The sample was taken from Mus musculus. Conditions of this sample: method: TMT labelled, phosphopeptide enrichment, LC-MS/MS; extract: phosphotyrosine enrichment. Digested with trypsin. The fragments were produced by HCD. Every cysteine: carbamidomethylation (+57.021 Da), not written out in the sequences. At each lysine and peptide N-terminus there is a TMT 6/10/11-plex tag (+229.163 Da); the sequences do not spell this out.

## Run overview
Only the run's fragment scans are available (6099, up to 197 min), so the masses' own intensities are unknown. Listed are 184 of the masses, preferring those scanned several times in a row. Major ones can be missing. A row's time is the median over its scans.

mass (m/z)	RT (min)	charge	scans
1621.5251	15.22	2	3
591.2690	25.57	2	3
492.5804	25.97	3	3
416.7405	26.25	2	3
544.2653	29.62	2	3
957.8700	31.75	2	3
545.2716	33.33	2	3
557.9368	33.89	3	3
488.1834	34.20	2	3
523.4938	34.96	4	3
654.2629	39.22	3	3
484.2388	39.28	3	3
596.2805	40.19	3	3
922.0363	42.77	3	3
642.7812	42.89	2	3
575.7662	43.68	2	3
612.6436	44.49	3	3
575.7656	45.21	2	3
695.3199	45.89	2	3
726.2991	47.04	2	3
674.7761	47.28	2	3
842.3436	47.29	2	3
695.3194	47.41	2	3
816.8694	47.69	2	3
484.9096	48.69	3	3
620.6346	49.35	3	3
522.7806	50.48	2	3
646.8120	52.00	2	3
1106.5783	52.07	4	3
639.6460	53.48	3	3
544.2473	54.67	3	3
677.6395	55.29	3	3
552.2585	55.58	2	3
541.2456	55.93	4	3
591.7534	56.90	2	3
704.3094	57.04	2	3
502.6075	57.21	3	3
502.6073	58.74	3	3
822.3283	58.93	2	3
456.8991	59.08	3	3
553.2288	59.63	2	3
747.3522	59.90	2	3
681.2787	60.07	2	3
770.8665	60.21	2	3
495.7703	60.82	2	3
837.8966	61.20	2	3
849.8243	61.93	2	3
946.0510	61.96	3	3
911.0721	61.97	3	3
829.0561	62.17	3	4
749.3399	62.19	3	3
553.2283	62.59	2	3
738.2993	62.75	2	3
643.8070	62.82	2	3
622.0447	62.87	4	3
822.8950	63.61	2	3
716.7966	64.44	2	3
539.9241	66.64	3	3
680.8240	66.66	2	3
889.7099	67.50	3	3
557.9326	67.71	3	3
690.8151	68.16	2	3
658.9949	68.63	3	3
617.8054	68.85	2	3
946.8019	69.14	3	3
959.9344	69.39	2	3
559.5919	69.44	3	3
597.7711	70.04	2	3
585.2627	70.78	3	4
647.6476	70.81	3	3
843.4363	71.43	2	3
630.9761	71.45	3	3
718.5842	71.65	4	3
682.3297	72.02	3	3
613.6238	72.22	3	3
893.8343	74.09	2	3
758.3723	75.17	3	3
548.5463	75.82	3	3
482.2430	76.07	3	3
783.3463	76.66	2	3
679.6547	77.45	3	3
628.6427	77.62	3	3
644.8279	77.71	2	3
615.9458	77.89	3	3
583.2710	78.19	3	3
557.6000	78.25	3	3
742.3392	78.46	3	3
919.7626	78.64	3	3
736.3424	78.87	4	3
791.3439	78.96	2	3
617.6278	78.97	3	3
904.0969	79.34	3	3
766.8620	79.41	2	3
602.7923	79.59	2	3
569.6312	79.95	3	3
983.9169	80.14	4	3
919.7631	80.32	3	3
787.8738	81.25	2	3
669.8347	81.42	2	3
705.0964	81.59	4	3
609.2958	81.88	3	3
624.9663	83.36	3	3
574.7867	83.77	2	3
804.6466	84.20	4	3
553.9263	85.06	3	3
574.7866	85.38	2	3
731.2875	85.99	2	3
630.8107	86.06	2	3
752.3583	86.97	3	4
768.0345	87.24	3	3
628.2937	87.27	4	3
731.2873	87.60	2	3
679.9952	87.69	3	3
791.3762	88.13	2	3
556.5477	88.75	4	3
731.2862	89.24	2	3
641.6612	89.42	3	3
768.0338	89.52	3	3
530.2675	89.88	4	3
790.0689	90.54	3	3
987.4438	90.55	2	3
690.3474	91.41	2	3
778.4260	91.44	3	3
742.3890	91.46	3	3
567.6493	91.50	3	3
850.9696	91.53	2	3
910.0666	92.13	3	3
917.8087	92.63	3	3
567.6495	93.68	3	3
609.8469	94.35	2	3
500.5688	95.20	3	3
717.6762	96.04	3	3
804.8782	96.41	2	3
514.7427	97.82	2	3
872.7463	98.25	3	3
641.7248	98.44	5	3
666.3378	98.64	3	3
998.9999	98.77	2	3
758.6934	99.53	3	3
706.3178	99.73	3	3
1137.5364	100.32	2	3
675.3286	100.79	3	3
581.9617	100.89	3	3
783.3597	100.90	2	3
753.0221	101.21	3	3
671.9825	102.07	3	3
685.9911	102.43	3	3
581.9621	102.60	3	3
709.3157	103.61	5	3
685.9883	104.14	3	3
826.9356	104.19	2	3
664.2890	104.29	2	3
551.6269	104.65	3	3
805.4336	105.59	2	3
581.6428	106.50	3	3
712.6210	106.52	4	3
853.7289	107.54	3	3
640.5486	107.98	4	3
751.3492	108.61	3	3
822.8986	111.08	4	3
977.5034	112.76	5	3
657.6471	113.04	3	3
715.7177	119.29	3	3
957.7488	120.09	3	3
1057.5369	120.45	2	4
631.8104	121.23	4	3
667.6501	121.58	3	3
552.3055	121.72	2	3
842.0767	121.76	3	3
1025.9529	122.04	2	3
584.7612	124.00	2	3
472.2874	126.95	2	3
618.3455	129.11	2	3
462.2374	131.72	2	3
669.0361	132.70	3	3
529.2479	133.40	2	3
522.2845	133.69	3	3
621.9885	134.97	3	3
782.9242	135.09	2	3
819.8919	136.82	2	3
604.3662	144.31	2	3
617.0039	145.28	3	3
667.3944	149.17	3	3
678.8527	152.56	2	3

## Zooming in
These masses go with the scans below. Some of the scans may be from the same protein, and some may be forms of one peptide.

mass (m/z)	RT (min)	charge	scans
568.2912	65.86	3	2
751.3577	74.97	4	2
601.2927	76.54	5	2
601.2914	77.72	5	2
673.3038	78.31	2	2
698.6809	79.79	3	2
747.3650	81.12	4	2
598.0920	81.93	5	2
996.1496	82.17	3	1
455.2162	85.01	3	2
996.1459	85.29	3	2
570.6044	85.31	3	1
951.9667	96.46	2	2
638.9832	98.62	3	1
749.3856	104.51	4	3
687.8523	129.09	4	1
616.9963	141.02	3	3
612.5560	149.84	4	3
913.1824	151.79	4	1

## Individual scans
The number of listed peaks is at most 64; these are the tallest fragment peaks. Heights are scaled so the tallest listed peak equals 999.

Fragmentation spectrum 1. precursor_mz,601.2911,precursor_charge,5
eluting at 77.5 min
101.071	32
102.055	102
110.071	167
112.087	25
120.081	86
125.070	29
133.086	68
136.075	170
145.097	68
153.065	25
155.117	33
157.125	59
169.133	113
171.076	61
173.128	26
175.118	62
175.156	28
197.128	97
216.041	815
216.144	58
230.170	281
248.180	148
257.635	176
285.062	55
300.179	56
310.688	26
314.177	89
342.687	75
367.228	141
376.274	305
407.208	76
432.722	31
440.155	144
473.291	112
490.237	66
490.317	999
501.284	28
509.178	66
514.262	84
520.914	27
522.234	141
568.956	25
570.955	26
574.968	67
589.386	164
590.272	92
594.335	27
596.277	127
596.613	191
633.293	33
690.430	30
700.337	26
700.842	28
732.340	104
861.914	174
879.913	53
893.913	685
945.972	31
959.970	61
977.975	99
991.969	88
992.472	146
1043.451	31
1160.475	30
What it could be:
1. HM[Oxidation]LGEDDYTRPPEPVY[Phospho]STVNK - high, 90%
2. HM[Oxidation]LGEDDYTRPPEPVYS[Phospho]TVNK - very low, 5%
Peak assignments (best match): immonium E (102.055); immonium H (110.071); immonium R-NH3 (112.087); immonium Y (136.075); internal PV-CO (169.133); internal PV (197.128); immonium Y(ph) (216.041); cleaved tag (230.170); b2^2 (257.635); b3^2 (314.177); b4^2 (342.687); b1 (367.228); y1 (376.274); b5^2 (407.208); internal PVY[Phospho] (440.155); y2-NH3 (473.291); y2 (490.317); b2 (514.262); b11^3 (520.914); b7^2 (522.234); y3 (589.386); b13^3 (596.277); b13^3 13C (596.613); y4 (690.430); b10^2 (732.340); b13^2 (893.913); b15^2 (991.969); b15^2 13C (992.472)

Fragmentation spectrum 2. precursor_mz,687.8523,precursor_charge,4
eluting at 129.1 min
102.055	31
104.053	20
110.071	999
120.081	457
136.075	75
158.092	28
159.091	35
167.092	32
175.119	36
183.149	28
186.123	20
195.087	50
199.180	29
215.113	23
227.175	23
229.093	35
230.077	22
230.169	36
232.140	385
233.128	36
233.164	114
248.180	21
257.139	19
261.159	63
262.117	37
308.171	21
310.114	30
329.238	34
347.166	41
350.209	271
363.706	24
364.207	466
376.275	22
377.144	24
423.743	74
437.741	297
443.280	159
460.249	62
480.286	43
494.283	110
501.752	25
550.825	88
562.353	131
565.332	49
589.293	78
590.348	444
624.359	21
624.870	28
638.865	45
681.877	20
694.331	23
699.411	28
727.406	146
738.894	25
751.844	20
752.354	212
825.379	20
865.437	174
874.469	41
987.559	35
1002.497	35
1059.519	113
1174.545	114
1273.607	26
What it could be:
1. VNFHFILFNNVDGHLYELDGR - high, 90%
Peak assignments: immonium E (102.055); immonium H (110.071); immonium F (120.081); immonium Y (136.075); y1-NH3 (158.092); internal GH-CO (167.092); y1 (175.119); internal GH (195.087); internal IL-CO (199.180); y2-NH3 (215.113); internal IL (227.175); internal NN (229.093); cleaved tag (230.169); y2 (232.140); internal FI-CO (233.164); internal FI (261.159); internal NF (262.117); internal GHL (308.171); internal DGH (310.114); b1 (329.238); y3 (347.166); b4^2 (364.207); b5^2 (437.741); b2 (443.280); y4 (460.249); b6^2 (494.283); y8^2 (501.752); b7^2 (550.825); a3 (562.353); y5 (589.293); b3 (590.348); b8^2 (624.359); y12^2 (694.331); a4 (699.411); b4 (727.406); y6 (752.354); y7 (865.437); b5 (874.469); b6 (987.559); y8 (1002.497); y9 (1059.519); y10 (1174.545); y11 (1273.607)

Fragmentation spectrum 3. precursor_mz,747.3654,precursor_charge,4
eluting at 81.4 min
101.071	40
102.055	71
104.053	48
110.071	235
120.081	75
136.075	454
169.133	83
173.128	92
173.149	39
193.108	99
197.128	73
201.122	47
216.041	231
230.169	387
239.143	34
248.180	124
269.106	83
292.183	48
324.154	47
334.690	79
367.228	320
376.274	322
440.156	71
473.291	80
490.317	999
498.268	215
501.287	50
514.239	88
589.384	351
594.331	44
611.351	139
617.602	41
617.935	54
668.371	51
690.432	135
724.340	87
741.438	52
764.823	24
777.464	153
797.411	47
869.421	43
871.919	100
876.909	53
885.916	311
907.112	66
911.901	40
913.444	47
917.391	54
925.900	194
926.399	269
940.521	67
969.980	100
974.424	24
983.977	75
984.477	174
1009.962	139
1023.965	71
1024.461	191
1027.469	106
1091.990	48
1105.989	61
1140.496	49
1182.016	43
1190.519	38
What it could be:
1. HMLGEDDY[Phospho]TRPPEPVYSTVNK - low, 45%
2. HMLGEDDYT[Phospho]RPPEPVYSTVNK - low, 40%
3. HMLGEDDYTRPPEPVY[Phospho]STVNK - very low, 15%
Peak assignments (best match): immonium E (102.055); immonium M (104.053); immonium H (110.071); immonium Y (136.075); internal PV-CO (169.133); internal TV-CO (173.128); internal PV (197.128); internal TV (201.122); immonium Y(ph) (216.041); cleaved tag (230.169); internal PPE (324.154); b4^2 (334.690); b1 (367.228); y1 (376.274); y2-NH3 (473.291); y2 (490.317); b2 (498.268); b7^2 (514.239); y3 (589.384); b3 (611.351); b13^3 (617.602); b13^3 13C (617.935); b4 (668.371); y4 (690.432); y5 (777.464); b5 (797.411); b13-NH3^2 (917.391); b13^2 (925.900); b13^2 13C (926.399); y6 (940.521); b14^2 (974.424); b15^2 (1023.965); b7 (1027.469); b17-NH3^2 (1140.496); b18-H2O^2 (1190.519)

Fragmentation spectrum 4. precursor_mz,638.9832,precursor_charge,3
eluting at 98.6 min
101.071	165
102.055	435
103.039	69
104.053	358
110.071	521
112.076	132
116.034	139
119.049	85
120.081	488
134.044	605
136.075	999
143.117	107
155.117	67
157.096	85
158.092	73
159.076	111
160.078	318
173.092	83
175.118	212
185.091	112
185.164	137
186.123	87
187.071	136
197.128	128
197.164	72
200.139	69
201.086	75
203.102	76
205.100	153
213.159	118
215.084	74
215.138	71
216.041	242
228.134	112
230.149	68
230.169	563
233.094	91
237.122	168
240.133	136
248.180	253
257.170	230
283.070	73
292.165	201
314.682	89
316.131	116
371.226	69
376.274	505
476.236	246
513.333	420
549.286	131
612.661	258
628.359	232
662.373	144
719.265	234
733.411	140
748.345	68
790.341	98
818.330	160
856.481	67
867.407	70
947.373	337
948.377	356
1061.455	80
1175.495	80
What it could be:
1. MDY[Phospho]VEINIDHK - very high, 99%
Peak assignments: immonium E (102.055); immonium M (104.053); immonium H (110.071); immonium Y (136.075); immonium Y(ph) (216.041); cleaved tag (230.169); y2^2 (257.170); y3^2 (314.682); y4^2 (371.226); y1 (376.274); b2 (476.236); y2 (513.333); y3 (628.359); b3 (719.265); a4 (790.341); b4 (818.330); b5 (947.373); b5 13C (948.377)

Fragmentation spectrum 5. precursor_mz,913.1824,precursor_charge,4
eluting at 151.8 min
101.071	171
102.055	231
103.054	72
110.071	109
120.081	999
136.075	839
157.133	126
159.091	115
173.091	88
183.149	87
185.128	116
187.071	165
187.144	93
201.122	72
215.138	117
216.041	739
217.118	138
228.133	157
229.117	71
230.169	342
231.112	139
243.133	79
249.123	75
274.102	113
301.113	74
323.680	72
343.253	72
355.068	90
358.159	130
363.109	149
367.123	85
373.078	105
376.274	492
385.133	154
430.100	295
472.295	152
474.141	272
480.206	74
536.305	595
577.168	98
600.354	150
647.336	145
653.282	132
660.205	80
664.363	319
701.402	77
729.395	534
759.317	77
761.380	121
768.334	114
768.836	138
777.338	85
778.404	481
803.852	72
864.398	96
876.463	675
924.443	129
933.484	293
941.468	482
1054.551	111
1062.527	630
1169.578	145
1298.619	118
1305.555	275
What it could be:
1. LEQEFGEY[Phospho]FTAIVQGDTLEDIYNQCK selected as M+1 - high, 95%
2. LEQEFGEY[Phospho]FTAIVQ[Deamidated]GDTLEDIYNQCK - very low, 5%
Peak assignments (best match): immonium Q (101.071); immonium E (102.055); immonium F (120.081); immonium Y (136.075); internal AI-CO (157.133); internal TA (173.091); internal AI (185.128); internal GE (187.071); internal TL-CO (187.144); internal DI-CO (201.122); internal TL (215.138); immonium Y(ph) (216.041); internal VQ (228.133); internal DI (229.117); cleaved tag (230.169); internal FT-H2O (231.112); internal LE (243.133); internal FT (249.123); internal GDT (274.102); internal QGD (301.113); b1 (343.253); internal EY[Phospho]-H2O (355.068); internal LED (358.159); internal EY[Phospho] (373.078); y1 (376.274); internal GEY[Phospho] (430.100); b2 (472.295); y2 (536.305); internal FGEY[Phospho] (577.168); b3 (600.354); y3-NH3 (647.336); y3 (664.363); a4 (701.402); b4 (729.395); y4-NH3 (761.380); y4 (778.404); b5 (876.463); y5-NH3 (924.443); b6 (933.484); y5 (941.468); y6 (1054.551); b7 (1062.527); y7 (1169.578); y8 (1298.619); b8 (1305.555)

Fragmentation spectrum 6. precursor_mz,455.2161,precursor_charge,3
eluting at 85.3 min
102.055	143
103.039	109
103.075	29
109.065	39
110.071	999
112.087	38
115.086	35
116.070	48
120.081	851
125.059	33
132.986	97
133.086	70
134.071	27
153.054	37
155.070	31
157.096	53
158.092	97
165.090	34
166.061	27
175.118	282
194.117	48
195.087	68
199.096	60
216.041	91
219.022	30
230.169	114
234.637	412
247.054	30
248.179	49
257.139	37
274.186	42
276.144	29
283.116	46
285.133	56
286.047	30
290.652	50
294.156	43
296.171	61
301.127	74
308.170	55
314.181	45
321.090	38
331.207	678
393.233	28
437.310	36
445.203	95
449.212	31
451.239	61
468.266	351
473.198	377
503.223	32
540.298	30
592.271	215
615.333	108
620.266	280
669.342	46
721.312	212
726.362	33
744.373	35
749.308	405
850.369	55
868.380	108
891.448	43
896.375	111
What it could be:
1. Y[Phospho]FEFHGVR - very high, 99%
Peak assignments: immonium E (102.055); immonium H (110.071); immonium R-NH3 (112.087); immonium F (120.081); internal GV (157.096); y1-NH3 (158.092); y1 (175.118); internal HG (195.087); immonium Y(ph) (216.041); cleaved tag (230.169); y4^2 (234.637); internal FH-CO (257.139); y2 (274.186); internal FH (285.133); internal HGV (294.156); y5^2 (308.170); y3-NH3 (314.181); y3 (331.207); a1 (445.203); p-H2O^3 (449.212); y4-NH3 (451.239); y4 (468.266); b1 (473.198); a2 (592.271); y5 (615.333); b2 (620.266); a3 (721.312); y6-H2O (726.362); y6 (744.373); b3 (749.308); a4 (868.380); y7 (891.448); b4 (896.375)

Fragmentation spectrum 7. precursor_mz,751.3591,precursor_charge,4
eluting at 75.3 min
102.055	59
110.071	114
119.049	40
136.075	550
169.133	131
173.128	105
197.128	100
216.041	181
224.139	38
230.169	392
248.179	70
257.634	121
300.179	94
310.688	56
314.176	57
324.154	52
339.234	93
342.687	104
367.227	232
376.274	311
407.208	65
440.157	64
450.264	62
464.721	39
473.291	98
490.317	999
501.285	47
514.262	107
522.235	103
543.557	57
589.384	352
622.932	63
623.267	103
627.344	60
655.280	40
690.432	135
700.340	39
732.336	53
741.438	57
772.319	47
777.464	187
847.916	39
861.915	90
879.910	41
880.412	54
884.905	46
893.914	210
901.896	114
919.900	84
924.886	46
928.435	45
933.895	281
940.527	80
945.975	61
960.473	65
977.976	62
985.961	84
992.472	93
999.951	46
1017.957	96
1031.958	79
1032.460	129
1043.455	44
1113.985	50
The same neutral mass as scan 1, in a different charge state, but 2 min earlier. A modification may sit on another residue here, which would move the fragments between the two sites. Recurring here: scan 1's b3^2, b4^2, b5^2, b7^2, y1, y2, y3 and y4.
What it could be:
1. HM[Oxidation]LGEDDY[Phospho]TRPPEPVYSTVNK - moderate, 80%
2. HM[Oxidation]LGEDDYT[Phospho]RPPEPVYSTVNK - very low, 20%
Peak assignments (best match): immonium E (102.055); immonium H (110.071); immonium Y (136.075); internal PV-CO (169.133); internal PV (197.128); immonium Y(ph) (216.041); cleaved tag (230.169); b2^2 (257.634); b3^2 (314.176); internal PPE (324.154); a1 (339.234); b4^2 (342.687); b1 (367.227); y1 (376.274); b5^2 (407.208); b2-CH4SO (450.264); b6^2 (464.721); y2-NH3 (473.291); y2 (490.317); b2 (514.262); b7^2 (522.235); y3 (589.384); b13^3 (622.932); b13^3 13C (623.267); b3 (627.344); b14^3 (655.280); y4 (690.432); b10^2 (772.319); y5 (777.464); b13-H2O^2 (924.886); b6 (928.435); b13^2 (933.895); y6 (940.527); b15^2 (1031.958); b15^2 13C (1032.460); b7 (1043.455)

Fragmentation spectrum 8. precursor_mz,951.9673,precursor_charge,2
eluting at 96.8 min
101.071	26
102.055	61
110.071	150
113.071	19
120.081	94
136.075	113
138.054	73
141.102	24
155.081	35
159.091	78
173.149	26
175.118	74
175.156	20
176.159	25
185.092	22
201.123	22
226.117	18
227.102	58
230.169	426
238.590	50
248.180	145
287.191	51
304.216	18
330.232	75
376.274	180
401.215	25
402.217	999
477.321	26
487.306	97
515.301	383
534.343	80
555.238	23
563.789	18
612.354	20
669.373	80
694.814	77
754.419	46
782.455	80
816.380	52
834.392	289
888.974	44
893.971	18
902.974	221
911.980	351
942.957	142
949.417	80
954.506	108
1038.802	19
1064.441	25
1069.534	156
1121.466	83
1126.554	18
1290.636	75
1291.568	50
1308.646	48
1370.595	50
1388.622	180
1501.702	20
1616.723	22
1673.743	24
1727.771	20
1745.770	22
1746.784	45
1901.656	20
What it could be:
1. GDIPGLGDDGY[Phospho]GTK - very high, 99%
Peak assignments: immonium Y (136.075); internal PG (155.081); cleaved tag (230.169); b1 (287.191); y1 (376.274); b2 (402.217); y2 (477.321); a3 (487.306); b3 (515.301); y3 (534.343); internal PGLGDD (555.238); b4 (612.354); b5 (669.373); y11^2 (694.814); b6 (782.455); y5-H2O (816.380); y5 (834.392); p-H3PO4^2 (902.974); p-H2O^2 (942.957); y6 (949.417); b8 (954.506); y7 (1064.441); b9 (1069.534); y8 (1121.466); b10 (1126.554); y10 (1291.568); y11 (1388.622); y12 (1501.702); y13 (1616.723)

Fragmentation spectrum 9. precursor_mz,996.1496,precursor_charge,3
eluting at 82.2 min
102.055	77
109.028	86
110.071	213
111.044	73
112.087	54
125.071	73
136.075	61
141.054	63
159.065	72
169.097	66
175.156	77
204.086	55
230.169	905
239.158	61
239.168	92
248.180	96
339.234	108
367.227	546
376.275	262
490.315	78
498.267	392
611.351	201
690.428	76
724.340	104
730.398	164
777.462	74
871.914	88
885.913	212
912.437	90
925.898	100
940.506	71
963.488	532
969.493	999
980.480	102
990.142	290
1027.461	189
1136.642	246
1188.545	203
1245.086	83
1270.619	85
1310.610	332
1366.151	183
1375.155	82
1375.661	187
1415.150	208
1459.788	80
Compared with scan 1, the neutral mass is about 15.99 Da lighter. The peaks in common include scan 1's b1, y1, y2 and y4. Shifted by that mass: scan 1's b2 to 498.267.
What it could be:
1. HMLGEDDY[Phospho]TRPPEPVYSTVNK - high, 95%
Peak assignments: immonium E (102.055); immonium H (110.071); immonium R-NH3 (112.087); immonium Y (136.075); cleaved tag (230.169); a1 (339.234); b1 (367.227); y1 (376.275); y2 (490.315); b2 (498.267); b3 (611.351); y4 (690.428); y11^2 (730.398); y5 (777.462); b6 (912.437); b13^2 (925.898); p-H3PO4^3 (963.488); y14^2 (980.480); p-H2O^3 (990.142); b7 (1027.461); y8 (1136.642); y18^2 (1188.545); y19^2 (1245.086); y20^2 (1310.610); y11 (1459.788)

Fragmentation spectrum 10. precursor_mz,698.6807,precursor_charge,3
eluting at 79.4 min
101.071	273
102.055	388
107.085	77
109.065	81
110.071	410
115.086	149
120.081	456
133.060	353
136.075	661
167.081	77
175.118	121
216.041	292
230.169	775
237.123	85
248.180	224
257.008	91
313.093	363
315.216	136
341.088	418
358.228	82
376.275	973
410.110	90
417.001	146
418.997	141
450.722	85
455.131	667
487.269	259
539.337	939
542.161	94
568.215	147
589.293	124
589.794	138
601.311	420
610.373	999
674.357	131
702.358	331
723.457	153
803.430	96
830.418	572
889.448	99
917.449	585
What it could be:
1. QENTQSPY[Phospho]NLAYK - very high, 99%
Peak assignments: immonium Q (101.071); immonium E (102.055); immonium Y (136.075); immonium Y(ph) (216.041); cleaved tag (230.169); internal PY[Phospho]-CO (313.093); internal PY[Phospho] (341.088); b1 (358.228); y1 (376.275); internal PY[Phospho]N (455.131); b2 (487.269); y2 (539.337); internal SPY[Phospho]N (542.161); internal PY[Phospho]NL (568.215); y7^2 (589.293); y7^2 13C (589.794); b3 (601.311); y3 (610.373); b4 (702.358); y4 (723.457); b5 (830.418); a6 (889.448); b6 (917.449)

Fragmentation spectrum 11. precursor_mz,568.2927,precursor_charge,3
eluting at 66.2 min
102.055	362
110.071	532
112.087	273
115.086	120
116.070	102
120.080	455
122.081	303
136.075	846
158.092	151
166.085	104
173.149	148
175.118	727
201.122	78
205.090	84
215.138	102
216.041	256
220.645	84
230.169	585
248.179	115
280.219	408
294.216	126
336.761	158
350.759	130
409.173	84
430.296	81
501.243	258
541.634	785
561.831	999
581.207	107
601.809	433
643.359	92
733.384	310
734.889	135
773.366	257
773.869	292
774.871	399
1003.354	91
What it could be:
1. KIY[Phospho]SGDYYR - moderate, 70%
2. KIYSGDYY[Phospho]R - very low, 15%
3. KIYSGDY[Phospho]YR - very low, 10%
Peak assignments (best match): immonium R-NH3 (112.087); immonium Y (136.075); y1-NH3 (158.092); y1 (175.118); immonium Y(ph) (216.041); cleaved tag (230.169); b1^2 (294.216); b2^2 (350.759); y3 (501.243); b6^2 (601.809); y7 (1003.354)

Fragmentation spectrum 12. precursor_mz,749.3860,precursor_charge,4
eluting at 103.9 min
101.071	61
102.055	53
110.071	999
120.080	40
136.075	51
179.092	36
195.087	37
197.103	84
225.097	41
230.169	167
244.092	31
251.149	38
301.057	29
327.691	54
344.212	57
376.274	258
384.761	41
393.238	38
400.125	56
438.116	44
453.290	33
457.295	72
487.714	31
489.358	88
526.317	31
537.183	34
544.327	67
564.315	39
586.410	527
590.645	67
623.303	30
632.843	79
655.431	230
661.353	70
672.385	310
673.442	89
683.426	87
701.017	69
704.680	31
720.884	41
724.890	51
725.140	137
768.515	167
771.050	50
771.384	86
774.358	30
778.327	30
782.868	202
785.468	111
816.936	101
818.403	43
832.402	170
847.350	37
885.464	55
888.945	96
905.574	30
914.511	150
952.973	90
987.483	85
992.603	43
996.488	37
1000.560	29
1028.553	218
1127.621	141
What it could be:
1. NLSQIENVHGY[Phospho]VLQSHIS[Phospho]PLK - very high, 99%
Peak assignments: immonium Q (101.071); immonium E (102.055); immonium H (110.071); immonium Y (136.075); internal HG (195.087); internal SH-CO (197.103); internal SH (225.097); cleaved tag (230.169); internal EN (244.092); internal HI (251.149); internal GY[Phospho] (301.057); b1 (344.212); y1 (376.274); y5-H3PO4^2 (384.761); internal GY[Phospho]V (400.125); internal HGY[Phospho] (438.116); y6-H3PO4^2 (453.290); b2 (457.295); y2 (489.358); b3-H2O (526.317); internal VHGY[Phospho] (537.183); b3 (544.327); y3 (586.410); y13^3 (623.303); b9^2 (632.843); y4-H3PO4 (655.431); b10^2 (661.353); b4 (672.385); p-H3PO4^4 (724.890); p-H3PO4^4 13C (725.140); y5-H3PO4 (768.515); b11-NH3^2 (774.358); b11^2 (782.868); b5 (785.468); y12-H3PO4^2 (816.936); b12^2 (832.402); y13-H3PO4^2 (885.464); b13^2 (888.945); y6-H3PO4 (905.574); b6 (914.511); b14^2 (952.973); b15-H2O^2 (987.483); y7-H3PO4 (992.603); b15^2 (996.488); a7 (1000.560); b7 (1028.553); b8 (1127.621)

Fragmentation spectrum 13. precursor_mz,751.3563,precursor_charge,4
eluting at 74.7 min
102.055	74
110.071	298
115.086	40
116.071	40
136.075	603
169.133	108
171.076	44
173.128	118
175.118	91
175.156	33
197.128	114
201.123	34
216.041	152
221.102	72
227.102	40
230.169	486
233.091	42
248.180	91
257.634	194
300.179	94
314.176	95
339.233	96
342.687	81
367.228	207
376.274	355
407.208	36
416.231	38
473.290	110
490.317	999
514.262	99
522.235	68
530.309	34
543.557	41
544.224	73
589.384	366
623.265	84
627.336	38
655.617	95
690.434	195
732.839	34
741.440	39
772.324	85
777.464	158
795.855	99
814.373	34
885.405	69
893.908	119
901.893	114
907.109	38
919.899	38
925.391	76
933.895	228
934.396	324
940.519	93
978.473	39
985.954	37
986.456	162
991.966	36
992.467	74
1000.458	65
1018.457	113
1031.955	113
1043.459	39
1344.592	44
The same neutral mass as scan 1, in a different charge state, but 3 min earlier. A modification may sit on another residue here, which would move the fragments between the two sites. Shared peaks include that scan's b3^2, b4^2, b5^2, b7^2, y1, y2, y3 and y4.
What it could be:
1. HM[Oxidation]LGEDDY[Phospho]TRPPEPVYSTVNK - high, 90%
Peak assignments: immonium E (102.055); immonium H (110.071); immonium Y (136.075); internal PV-CO (169.133); internal TV-CO (173.128); internal PV (197.128); internal TV (201.123); immonium Y(ph) (216.041); internal PE (227.102); cleaved tag (230.169); b2^2 (257.634); b3^2 (314.176); a1 (339.233); b4^2 (342.687); b1 (367.228); y1 (376.274); b5^2 (407.208); y2-NH3 (473.290); y2 (490.317); b2 (514.262); b7^2 (522.235); y3 (589.384); y4 (690.434); b10^2 (772.324); y5 (777.464); b13-NH3^2 (925.391); b13^2 (933.895); b13^2 13C (934.396); y6 (940.519); b15^2 (1031.955); b7 (1043.459)

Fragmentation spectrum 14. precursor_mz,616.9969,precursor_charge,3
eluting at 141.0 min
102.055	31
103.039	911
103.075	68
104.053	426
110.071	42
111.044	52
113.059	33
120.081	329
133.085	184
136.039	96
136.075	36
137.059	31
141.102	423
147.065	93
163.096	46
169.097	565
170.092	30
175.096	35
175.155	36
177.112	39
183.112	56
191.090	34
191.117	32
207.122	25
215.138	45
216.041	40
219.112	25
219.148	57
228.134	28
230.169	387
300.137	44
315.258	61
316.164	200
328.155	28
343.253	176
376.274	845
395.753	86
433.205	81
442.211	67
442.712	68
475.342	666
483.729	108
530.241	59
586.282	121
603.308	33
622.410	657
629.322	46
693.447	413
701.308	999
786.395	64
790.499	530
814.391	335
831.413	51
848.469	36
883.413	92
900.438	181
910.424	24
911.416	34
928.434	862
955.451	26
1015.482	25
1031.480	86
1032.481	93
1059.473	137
What it could be:
1. LY[Phospho]DLNMPAFVK - very high, 99%
Peak assignments: immonium M (104.053); immonium F (120.081); immonium Y (136.075); internal PA-CO (141.102); internal PA (169.097); internal AF-CO (191.117); immonium Y(ph) (216.041); internal AF (219.112); internal LN (228.134); cleaved tag (230.169); internal MPA (300.137); a1 (315.258); internal PAF (316.164); b1 (343.253); y1 (376.274); y5^2 (395.753); y2 (475.342); b2 (586.282); y3 (622.410); y4 (693.447); b3 (701.308); a4 (786.395); y5 (790.499); b4 (814.391); a5 (900.438); b5-H2O (910.424); b5-NH3 (911.416); b5 (928.434); a6 (1031.480); a6 13C (1032.481); b6 (1059.473)

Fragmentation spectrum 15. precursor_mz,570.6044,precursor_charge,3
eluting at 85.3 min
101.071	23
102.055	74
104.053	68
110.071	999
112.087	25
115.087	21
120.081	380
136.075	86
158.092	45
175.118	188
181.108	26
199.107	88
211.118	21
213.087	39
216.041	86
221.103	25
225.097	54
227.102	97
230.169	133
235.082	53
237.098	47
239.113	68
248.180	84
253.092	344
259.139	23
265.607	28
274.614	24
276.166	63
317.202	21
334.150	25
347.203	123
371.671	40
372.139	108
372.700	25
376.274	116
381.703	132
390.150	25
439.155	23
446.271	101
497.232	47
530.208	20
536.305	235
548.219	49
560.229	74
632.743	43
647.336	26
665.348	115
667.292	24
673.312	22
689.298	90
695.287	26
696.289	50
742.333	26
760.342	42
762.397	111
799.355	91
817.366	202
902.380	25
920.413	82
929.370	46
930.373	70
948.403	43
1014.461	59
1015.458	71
What it could be:
1. SY[Phospho]LSGMPECK - very high, 99%
Peak assignments: immonium E (102.055); immonium M (104.053); immonium Y (136.075); immonium Y(ph) (216.041); cleaved tag (230.169); b1 (317.202); y4-H2O^2 (372.700); y1 (376.274); y4^2 (381.703); y2 (536.305); b2 (560.229); y3-H2O (647.336); y3 (665.348); b3 (673.312); b4-H2O (742.333); b4 (760.342); y4 (762.397); b5-H2O (799.355); b5 (817.366); a6 (920.413); b6 (948.403)

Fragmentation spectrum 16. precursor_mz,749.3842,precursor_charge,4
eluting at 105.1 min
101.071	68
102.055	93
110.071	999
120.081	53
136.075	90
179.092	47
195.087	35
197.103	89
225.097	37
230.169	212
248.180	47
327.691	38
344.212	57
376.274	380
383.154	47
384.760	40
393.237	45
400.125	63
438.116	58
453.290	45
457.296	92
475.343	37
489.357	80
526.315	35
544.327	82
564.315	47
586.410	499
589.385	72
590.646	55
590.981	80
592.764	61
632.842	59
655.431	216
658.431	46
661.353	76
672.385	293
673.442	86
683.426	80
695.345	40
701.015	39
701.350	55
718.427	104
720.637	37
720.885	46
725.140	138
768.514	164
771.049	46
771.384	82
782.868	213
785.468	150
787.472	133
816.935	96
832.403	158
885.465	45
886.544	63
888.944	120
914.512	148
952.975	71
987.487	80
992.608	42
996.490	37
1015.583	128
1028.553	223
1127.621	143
The same precursor as scan 12. Recurring here: that scan's b11^2, b12^2, b13^2, b14^2, b15^2, y1, y2 and y3.
What it could be:
1. NLSQIENVHGY[Phospho]VLQSHIS[Phospho]PLK - very high, 99%
Peak assignments: immonium Q (101.071); immonium E (102.055); immonium H (110.071); immonium Y (136.075); internal HG (195.087); internal SH-CO (197.103); internal SH (225.097); cleaved tag (230.169); b1 (344.212); y1 (376.274); y5-H3PO4^2 (384.760); internal GY[Phospho]V (400.125); internal HGY[Phospho] (438.116); y6-H3PO4^2 (453.290); b2 (457.296); y2 (489.357); b3-H2O (526.315); b3 (544.327); y3 (586.410); b9^2 (632.842); y4-H3PO4 (655.431); b10^2 (661.353); b4 (672.385); y5-H3PO4 (768.514); b11^2 (782.868); b5 (785.468); y12-H3PO4^2 (816.935); b12^2 (832.403); y13-H3PO4^2 (885.465); b13^2 (888.944); b6 (914.512); b14^2 (952.975); b15-H2O^2 (987.487); y7-H3PO4 (992.608); b15^2 (996.490); b7 (1028.553); b8 (1127.621)

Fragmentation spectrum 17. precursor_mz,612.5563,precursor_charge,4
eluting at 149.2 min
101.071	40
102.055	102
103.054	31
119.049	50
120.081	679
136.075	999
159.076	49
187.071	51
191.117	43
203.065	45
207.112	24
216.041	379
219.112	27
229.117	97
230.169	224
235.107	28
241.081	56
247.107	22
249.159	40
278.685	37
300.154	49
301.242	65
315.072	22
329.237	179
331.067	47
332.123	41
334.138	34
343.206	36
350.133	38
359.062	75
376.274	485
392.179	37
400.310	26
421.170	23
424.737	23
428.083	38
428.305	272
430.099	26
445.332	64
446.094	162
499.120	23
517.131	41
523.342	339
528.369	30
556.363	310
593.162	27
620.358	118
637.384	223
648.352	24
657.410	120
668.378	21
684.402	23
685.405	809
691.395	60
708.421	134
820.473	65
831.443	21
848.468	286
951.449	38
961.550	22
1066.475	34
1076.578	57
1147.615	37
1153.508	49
What it could be:
1. VVQEYIDAFSDY[Phospho]ANFK - high, 90%
Peak assignments: immonium Q (101.071); immonium E (102.055); immonium F (120.081); immonium Y (136.075); internal DA-CO (159.076); internal DA (187.071); internal AF-CO (191.117); internal SD (203.065); internal FS-CO (207.112); immonium Y(ph) (216.041); internal AF (219.112); internal ID (229.117); cleaved tag (230.169); internal FS (235.107); internal IDA (300.154); a1 (301.242); internal Y[Phospho]A (315.072); b1 (329.237); internal DY[Phospho]-CO (331.067); internal FSD-H2O (332.123); internal DAF (334.138); internal FSD (350.133); internal DY[Phospho] (359.062); y1 (376.274); internal YID (392.179); a2 (400.310); internal QEY (421.170); internal SDY[Phospho]-H2O (428.083); b2 (428.305); internal DY[Phospho]A (430.099); internal SDY[Phospho] (446.094); internal SDY[Phospho]A (517.131); y2 (523.342); a3 (528.369); b3 (556.363); internal FSDY[Phospho] (593.162); y3-NH3 (620.358); y3 (637.384); a4 (657.410); b4-NH3 (668.378); b4 (685.405); y4-NH3 (691.395); y4 (708.421); a5 (820.473); b5-NH3 (831.443); b5 (848.468); y5 (951.449); b6 (961.550); y6 (1066.475); b7 (1076.578); b8 (1147.615); y7 (1153.508)

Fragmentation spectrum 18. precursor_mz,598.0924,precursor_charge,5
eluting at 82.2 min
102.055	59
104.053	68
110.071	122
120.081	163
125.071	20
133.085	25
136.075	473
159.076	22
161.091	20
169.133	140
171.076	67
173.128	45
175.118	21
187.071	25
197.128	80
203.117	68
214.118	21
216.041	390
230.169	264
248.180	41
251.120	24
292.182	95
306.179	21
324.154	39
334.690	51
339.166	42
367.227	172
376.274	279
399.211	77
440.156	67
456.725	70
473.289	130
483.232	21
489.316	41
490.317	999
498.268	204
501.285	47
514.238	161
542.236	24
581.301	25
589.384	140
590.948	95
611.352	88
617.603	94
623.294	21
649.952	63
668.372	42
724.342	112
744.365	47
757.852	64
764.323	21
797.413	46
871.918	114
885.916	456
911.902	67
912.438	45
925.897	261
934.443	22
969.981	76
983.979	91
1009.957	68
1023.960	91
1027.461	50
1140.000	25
Same neutral mass as scan 9, at another charge and at about the same time. A modification may sit on another residue here, which would move the fragments between the two sites. Recurring here: that scan's b1, b2, b3, b6, b7, y1 and y2.
What it could be:
1. HMLGEDDYTRPPEPVY[Phospho]STVNK - high, 90%
2. HMLGEDDYTRPPEPVYS[Phospho]TVNK - very low, 5%
Peak assignments (best match): immonium E (102.055); immonium M (104.053); immonium H (110.071); immonium Y (136.075); internal GE-CO (159.076); internal PV-CO (169.133); internal GE (187.071); internal PV (197.128); internal VN (214.118); immonium Y(ph) (216.041); cleaved tag (230.169); b3^2 (306.179); internal PPE (324.154); b4^2 (334.690); b1 (367.227); y1 (376.274); b5^2 (399.211); internal PVY[Phospho] (440.156); b6^2 (456.725); y2-NH3 (473.289); b10^3 (483.232); y2 (490.317); b2 (498.268); b7^2 (514.238); y3 (589.384); b13^3 (590.948); b3 (611.352); b14^3 (623.294); b4 (668.372); b10^2 (724.342); b5 (797.413); b13^2 (885.916); b6 (912.438); b14^2 (934.443); b15^2 (983.979); b7 (1027.461); b17-H2O^2 (1140.000)

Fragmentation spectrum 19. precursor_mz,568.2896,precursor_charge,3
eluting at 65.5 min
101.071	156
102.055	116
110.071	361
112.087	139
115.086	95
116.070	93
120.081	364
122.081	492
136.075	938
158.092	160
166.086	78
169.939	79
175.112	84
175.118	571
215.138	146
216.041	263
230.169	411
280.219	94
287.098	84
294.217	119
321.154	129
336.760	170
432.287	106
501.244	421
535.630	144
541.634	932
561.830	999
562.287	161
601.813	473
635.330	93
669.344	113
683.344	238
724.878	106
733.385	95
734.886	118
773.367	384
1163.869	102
What it could be:
1. KIY[Phospho]SGDYYR - high, 85%
2. KIYS[Phospho]GDYYR - very low, 10%
Peak assignments (best match): immonium R-NH3 (112.087); immonium Y (136.075); y1-NH3 (158.092); y1 (175.118); immonium Y(ph) (216.041); cleaved tag (230.169); b1^2 (294.217); y2-NH3 (321.154); y3 (501.244); p-H3PO4^3 (535.630); p-H2O^3 (562.287); b6^2 (601.813); b7^2 (683.344)

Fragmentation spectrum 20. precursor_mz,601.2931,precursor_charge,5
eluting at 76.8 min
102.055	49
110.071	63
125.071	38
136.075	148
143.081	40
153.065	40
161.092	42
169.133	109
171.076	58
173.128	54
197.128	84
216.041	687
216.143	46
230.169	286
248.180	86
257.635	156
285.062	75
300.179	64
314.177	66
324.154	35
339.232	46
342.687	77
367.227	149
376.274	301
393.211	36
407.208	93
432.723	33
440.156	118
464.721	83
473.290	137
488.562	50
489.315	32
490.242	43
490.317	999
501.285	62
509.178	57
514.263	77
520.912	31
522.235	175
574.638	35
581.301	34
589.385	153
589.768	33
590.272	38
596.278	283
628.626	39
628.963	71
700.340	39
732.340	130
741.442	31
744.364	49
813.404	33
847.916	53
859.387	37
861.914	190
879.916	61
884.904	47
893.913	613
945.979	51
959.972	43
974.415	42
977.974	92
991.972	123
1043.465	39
The same precursor as scan 1. Recurring here: that scan's b10^2, b11^3, b13^2, b13^3, b15^2, y1, y2 and y3.
What it could be:
1. HM[Oxidation]LGEDDYTRPPEPVY[Phospho]STVNK - high, 90%
2. HM[Oxidation]LGEDDYTRPPEPVYS[Phospho]TVNK - very low, 5%
Peak assignments (best match): immonium E (102.055); immonium H (110.071); immonium Y (136.075); internal PV-CO (169.133); internal PV (197.128); immonium Y(ph) (216.041); cleaved tag (230.169); b2^2 (257.635); b3^2 (314.177); internal PPE (324.154); a1 (339.232); b4^2 (342.687); b1 (367.227); y1 (376.274); b5^2 (407.208); internal PVY[Phospho] (440.156); b6^2 (464.721); y2-NH3 (473.290); b10^3 (488.562); y2 (490.317); b2 (514.263); b11^3 (520.912); b7^2 (522.235); y3 (589.385); b13^3 (596.278); b14^3 (628.626); b14^3 13C (628.963); b10^2 (732.340); b5 (813.404); b13-H2O^2 (884.904); b13^2 (893.913); b15^2 (991.972); b7 (1043.465)

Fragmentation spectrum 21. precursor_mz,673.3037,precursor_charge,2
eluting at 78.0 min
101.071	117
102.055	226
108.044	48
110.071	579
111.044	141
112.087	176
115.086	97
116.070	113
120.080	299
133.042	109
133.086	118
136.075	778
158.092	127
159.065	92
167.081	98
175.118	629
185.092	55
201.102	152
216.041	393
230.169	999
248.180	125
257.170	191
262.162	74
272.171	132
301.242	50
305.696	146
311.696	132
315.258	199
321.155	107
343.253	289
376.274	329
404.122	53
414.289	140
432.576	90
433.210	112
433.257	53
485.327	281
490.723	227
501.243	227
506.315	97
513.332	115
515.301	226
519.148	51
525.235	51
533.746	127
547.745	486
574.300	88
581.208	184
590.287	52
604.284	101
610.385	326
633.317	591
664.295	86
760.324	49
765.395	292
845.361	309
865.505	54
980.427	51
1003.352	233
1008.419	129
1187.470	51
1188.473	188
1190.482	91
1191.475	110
What it could be:
1. IY[Phospho]SGDYYR - moderate, 65%
2. IYSGDY[Phospho]YR - very low, 35%
Peak assignments (best match): immonium R-NH3 (112.087); immonium Y (136.075); y1-NH3 (158.092); y1 (175.118); immonium Y(ph) (216.041); cleaved tag (230.169); a1 (315.258); y2-NH3 (321.155); b1 (343.253); y3 (501.243); p-H2O^2 (664.295); y6 (760.324); b5 (845.361); a6 (980.427); y7 (1003.352); b6 (1008.419)

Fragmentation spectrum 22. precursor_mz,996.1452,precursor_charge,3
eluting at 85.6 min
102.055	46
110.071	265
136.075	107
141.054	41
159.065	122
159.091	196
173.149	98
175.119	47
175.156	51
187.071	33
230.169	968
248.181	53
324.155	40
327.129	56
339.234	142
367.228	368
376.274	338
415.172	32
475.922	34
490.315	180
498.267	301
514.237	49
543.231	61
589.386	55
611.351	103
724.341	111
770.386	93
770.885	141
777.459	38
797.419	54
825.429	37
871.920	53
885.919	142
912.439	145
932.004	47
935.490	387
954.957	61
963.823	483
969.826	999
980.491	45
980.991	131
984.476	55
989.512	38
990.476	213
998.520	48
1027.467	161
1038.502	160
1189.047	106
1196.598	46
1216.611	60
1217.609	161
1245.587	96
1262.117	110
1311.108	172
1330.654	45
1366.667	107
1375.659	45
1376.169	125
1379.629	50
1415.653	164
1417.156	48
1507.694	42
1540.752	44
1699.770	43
Same neutral mass as scan 18, at another charge, but 3 min later. The peaks in common include that scan's b6, b7, b7^2, b10^2, b13^2, y1, y2 and y3.
What it could be:
1. HMLGEDDYTRPPEPVY[Phospho]STVNK - very high, 99%
Peak assignments: immonium E (102.055); immonium H (110.071); immonium Y (136.075); cleaved tag (230.169); internal PPE (324.155); a1 (339.234); b1 (367.228); y1 (376.274); y2 (490.315); b2 (498.267); b7^2 (514.237); y3 (589.386); b3 (611.351); b10^2 (724.341); y11^2 (770.386); y11^2 13C (770.885); y5 (777.459); b5 (797.419); b13^2 (885.919); b6 (912.439); y14^2 (980.491); p-NH3^3 (990.476); b7 (1027.467); y8 (1216.611)

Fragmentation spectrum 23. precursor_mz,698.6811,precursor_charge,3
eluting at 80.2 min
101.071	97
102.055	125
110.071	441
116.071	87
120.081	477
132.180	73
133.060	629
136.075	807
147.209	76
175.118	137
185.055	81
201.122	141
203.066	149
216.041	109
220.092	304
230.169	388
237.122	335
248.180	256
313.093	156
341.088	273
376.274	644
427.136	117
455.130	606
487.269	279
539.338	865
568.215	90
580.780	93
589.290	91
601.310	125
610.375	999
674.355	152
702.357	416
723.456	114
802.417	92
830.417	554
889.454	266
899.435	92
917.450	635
The same precursor as scan 10. Recurring here: scan 10's b4, b5, b6, y1, y2, y3, y4 and y7^2.
What it could be:
1. QENTQSPY[Phospho]NLAYK - very high, 98%
Peak assignments: immonium Q (101.071); immonium E (102.055); immonium Y (136.075); immonium Y(ph) (216.041); cleaved tag (230.169); internal PY[Phospho]-CO (313.093); internal PY[Phospho] (341.088); y1 (376.274); internal PY[Phospho]N (455.130); b2 (487.269); y2 (539.338); internal PY[Phospho]NL (568.215); y7-NH3^2 (580.780); y7^2 (589.290); b3 (601.310); y3 (610.375); b4 (702.357); y4 (723.456); a5 (802.417); b5 (830.417); a6 (889.454); b6-H2O (899.435); b6 (917.450)

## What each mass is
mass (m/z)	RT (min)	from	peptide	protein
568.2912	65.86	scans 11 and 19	KIY[Phospho]SGDYYR (site uncertain)	Mertk (or a close relative)
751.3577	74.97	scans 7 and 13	HM[Oxidation]LGEDDY[Phospho]TRPPEPVYSTVNK	Dlg2
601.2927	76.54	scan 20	HM[Oxidation]LGEDDYTRPPEPVY[Phospho]STVNK (site uncertain)	Dlg2
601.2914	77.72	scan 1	HM[Oxidation]LGEDDYTRPPEPVY[Phospho]STVNK (site uncertain)	Dlg2
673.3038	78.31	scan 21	IY[Phospho]SGDYYR (site uncertain)	Mertk (or a close relative)
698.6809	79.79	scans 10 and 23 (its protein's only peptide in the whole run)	QENTQSPY[Phospho]NLAYK	Atp6ap2 (rests on one peptide)
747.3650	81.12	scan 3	HMLGEDDY[Phospho]TRPPEPVYSTVNK (site uncertain)	Dlg2
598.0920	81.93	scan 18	HMLGEDDYTRPPEPVY[Phospho]STVNK (site uncertain)	Dlg2
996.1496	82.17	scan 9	HMLGEDDY[Phospho]TRPPEPVYSTVNK	Dlg2
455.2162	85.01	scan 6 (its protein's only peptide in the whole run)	Y[Phospho]FEFHGVR	Sult4a1 (rests on one peptide)
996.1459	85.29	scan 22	HMLGEDDYTRPPEPVY[Phospho]STVNK	Dlg2
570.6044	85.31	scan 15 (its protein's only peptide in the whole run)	SY[Phospho]LSGMPECK	Ap2m1 (rests on one peptide)
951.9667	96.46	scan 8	GDIPGLGDDGY[Phospho]GTK	Dlg2
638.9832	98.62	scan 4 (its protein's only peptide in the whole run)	MDY[Phospho]VEINIDHK	Hdlbp (rests on one peptide)
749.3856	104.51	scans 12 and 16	NLSQIENVHGY[Phospho]VLQSHIS[Phospho]PLK	Dlg2
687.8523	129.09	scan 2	VNFHFILFNNVDGHLYELDGR	Uchl1
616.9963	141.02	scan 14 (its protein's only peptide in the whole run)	LY[Phospho]DLNMPAFVK	Nck1 (rests on one peptide)
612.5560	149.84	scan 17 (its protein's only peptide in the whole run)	VVQEYIDAFSDY[Phospho]ANFK	Ptpra (rests on one peptide)
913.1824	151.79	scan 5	LEQEFGEY[Phospho]FTAIVQGDTLEDIYNQCK selected as M+1	Dlg2

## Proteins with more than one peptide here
- Scans 1, 3, 5, 7, 8, 9, 12, 13, 16, 18, 20 and 22: 4 peptides of Disks large homolog 2 (Dlg2, Q91XM9). These scans cover residues 48-68, 333-353, 626-639 and 808-833 of its 852 residues.
- Scans 11, 19 and 21: 2 peptides of Tyrosine-protein kinase Mer (Mertk, Q60805). These scans cover residues 742-750 of its 994 residues. Each could also come from a close relative.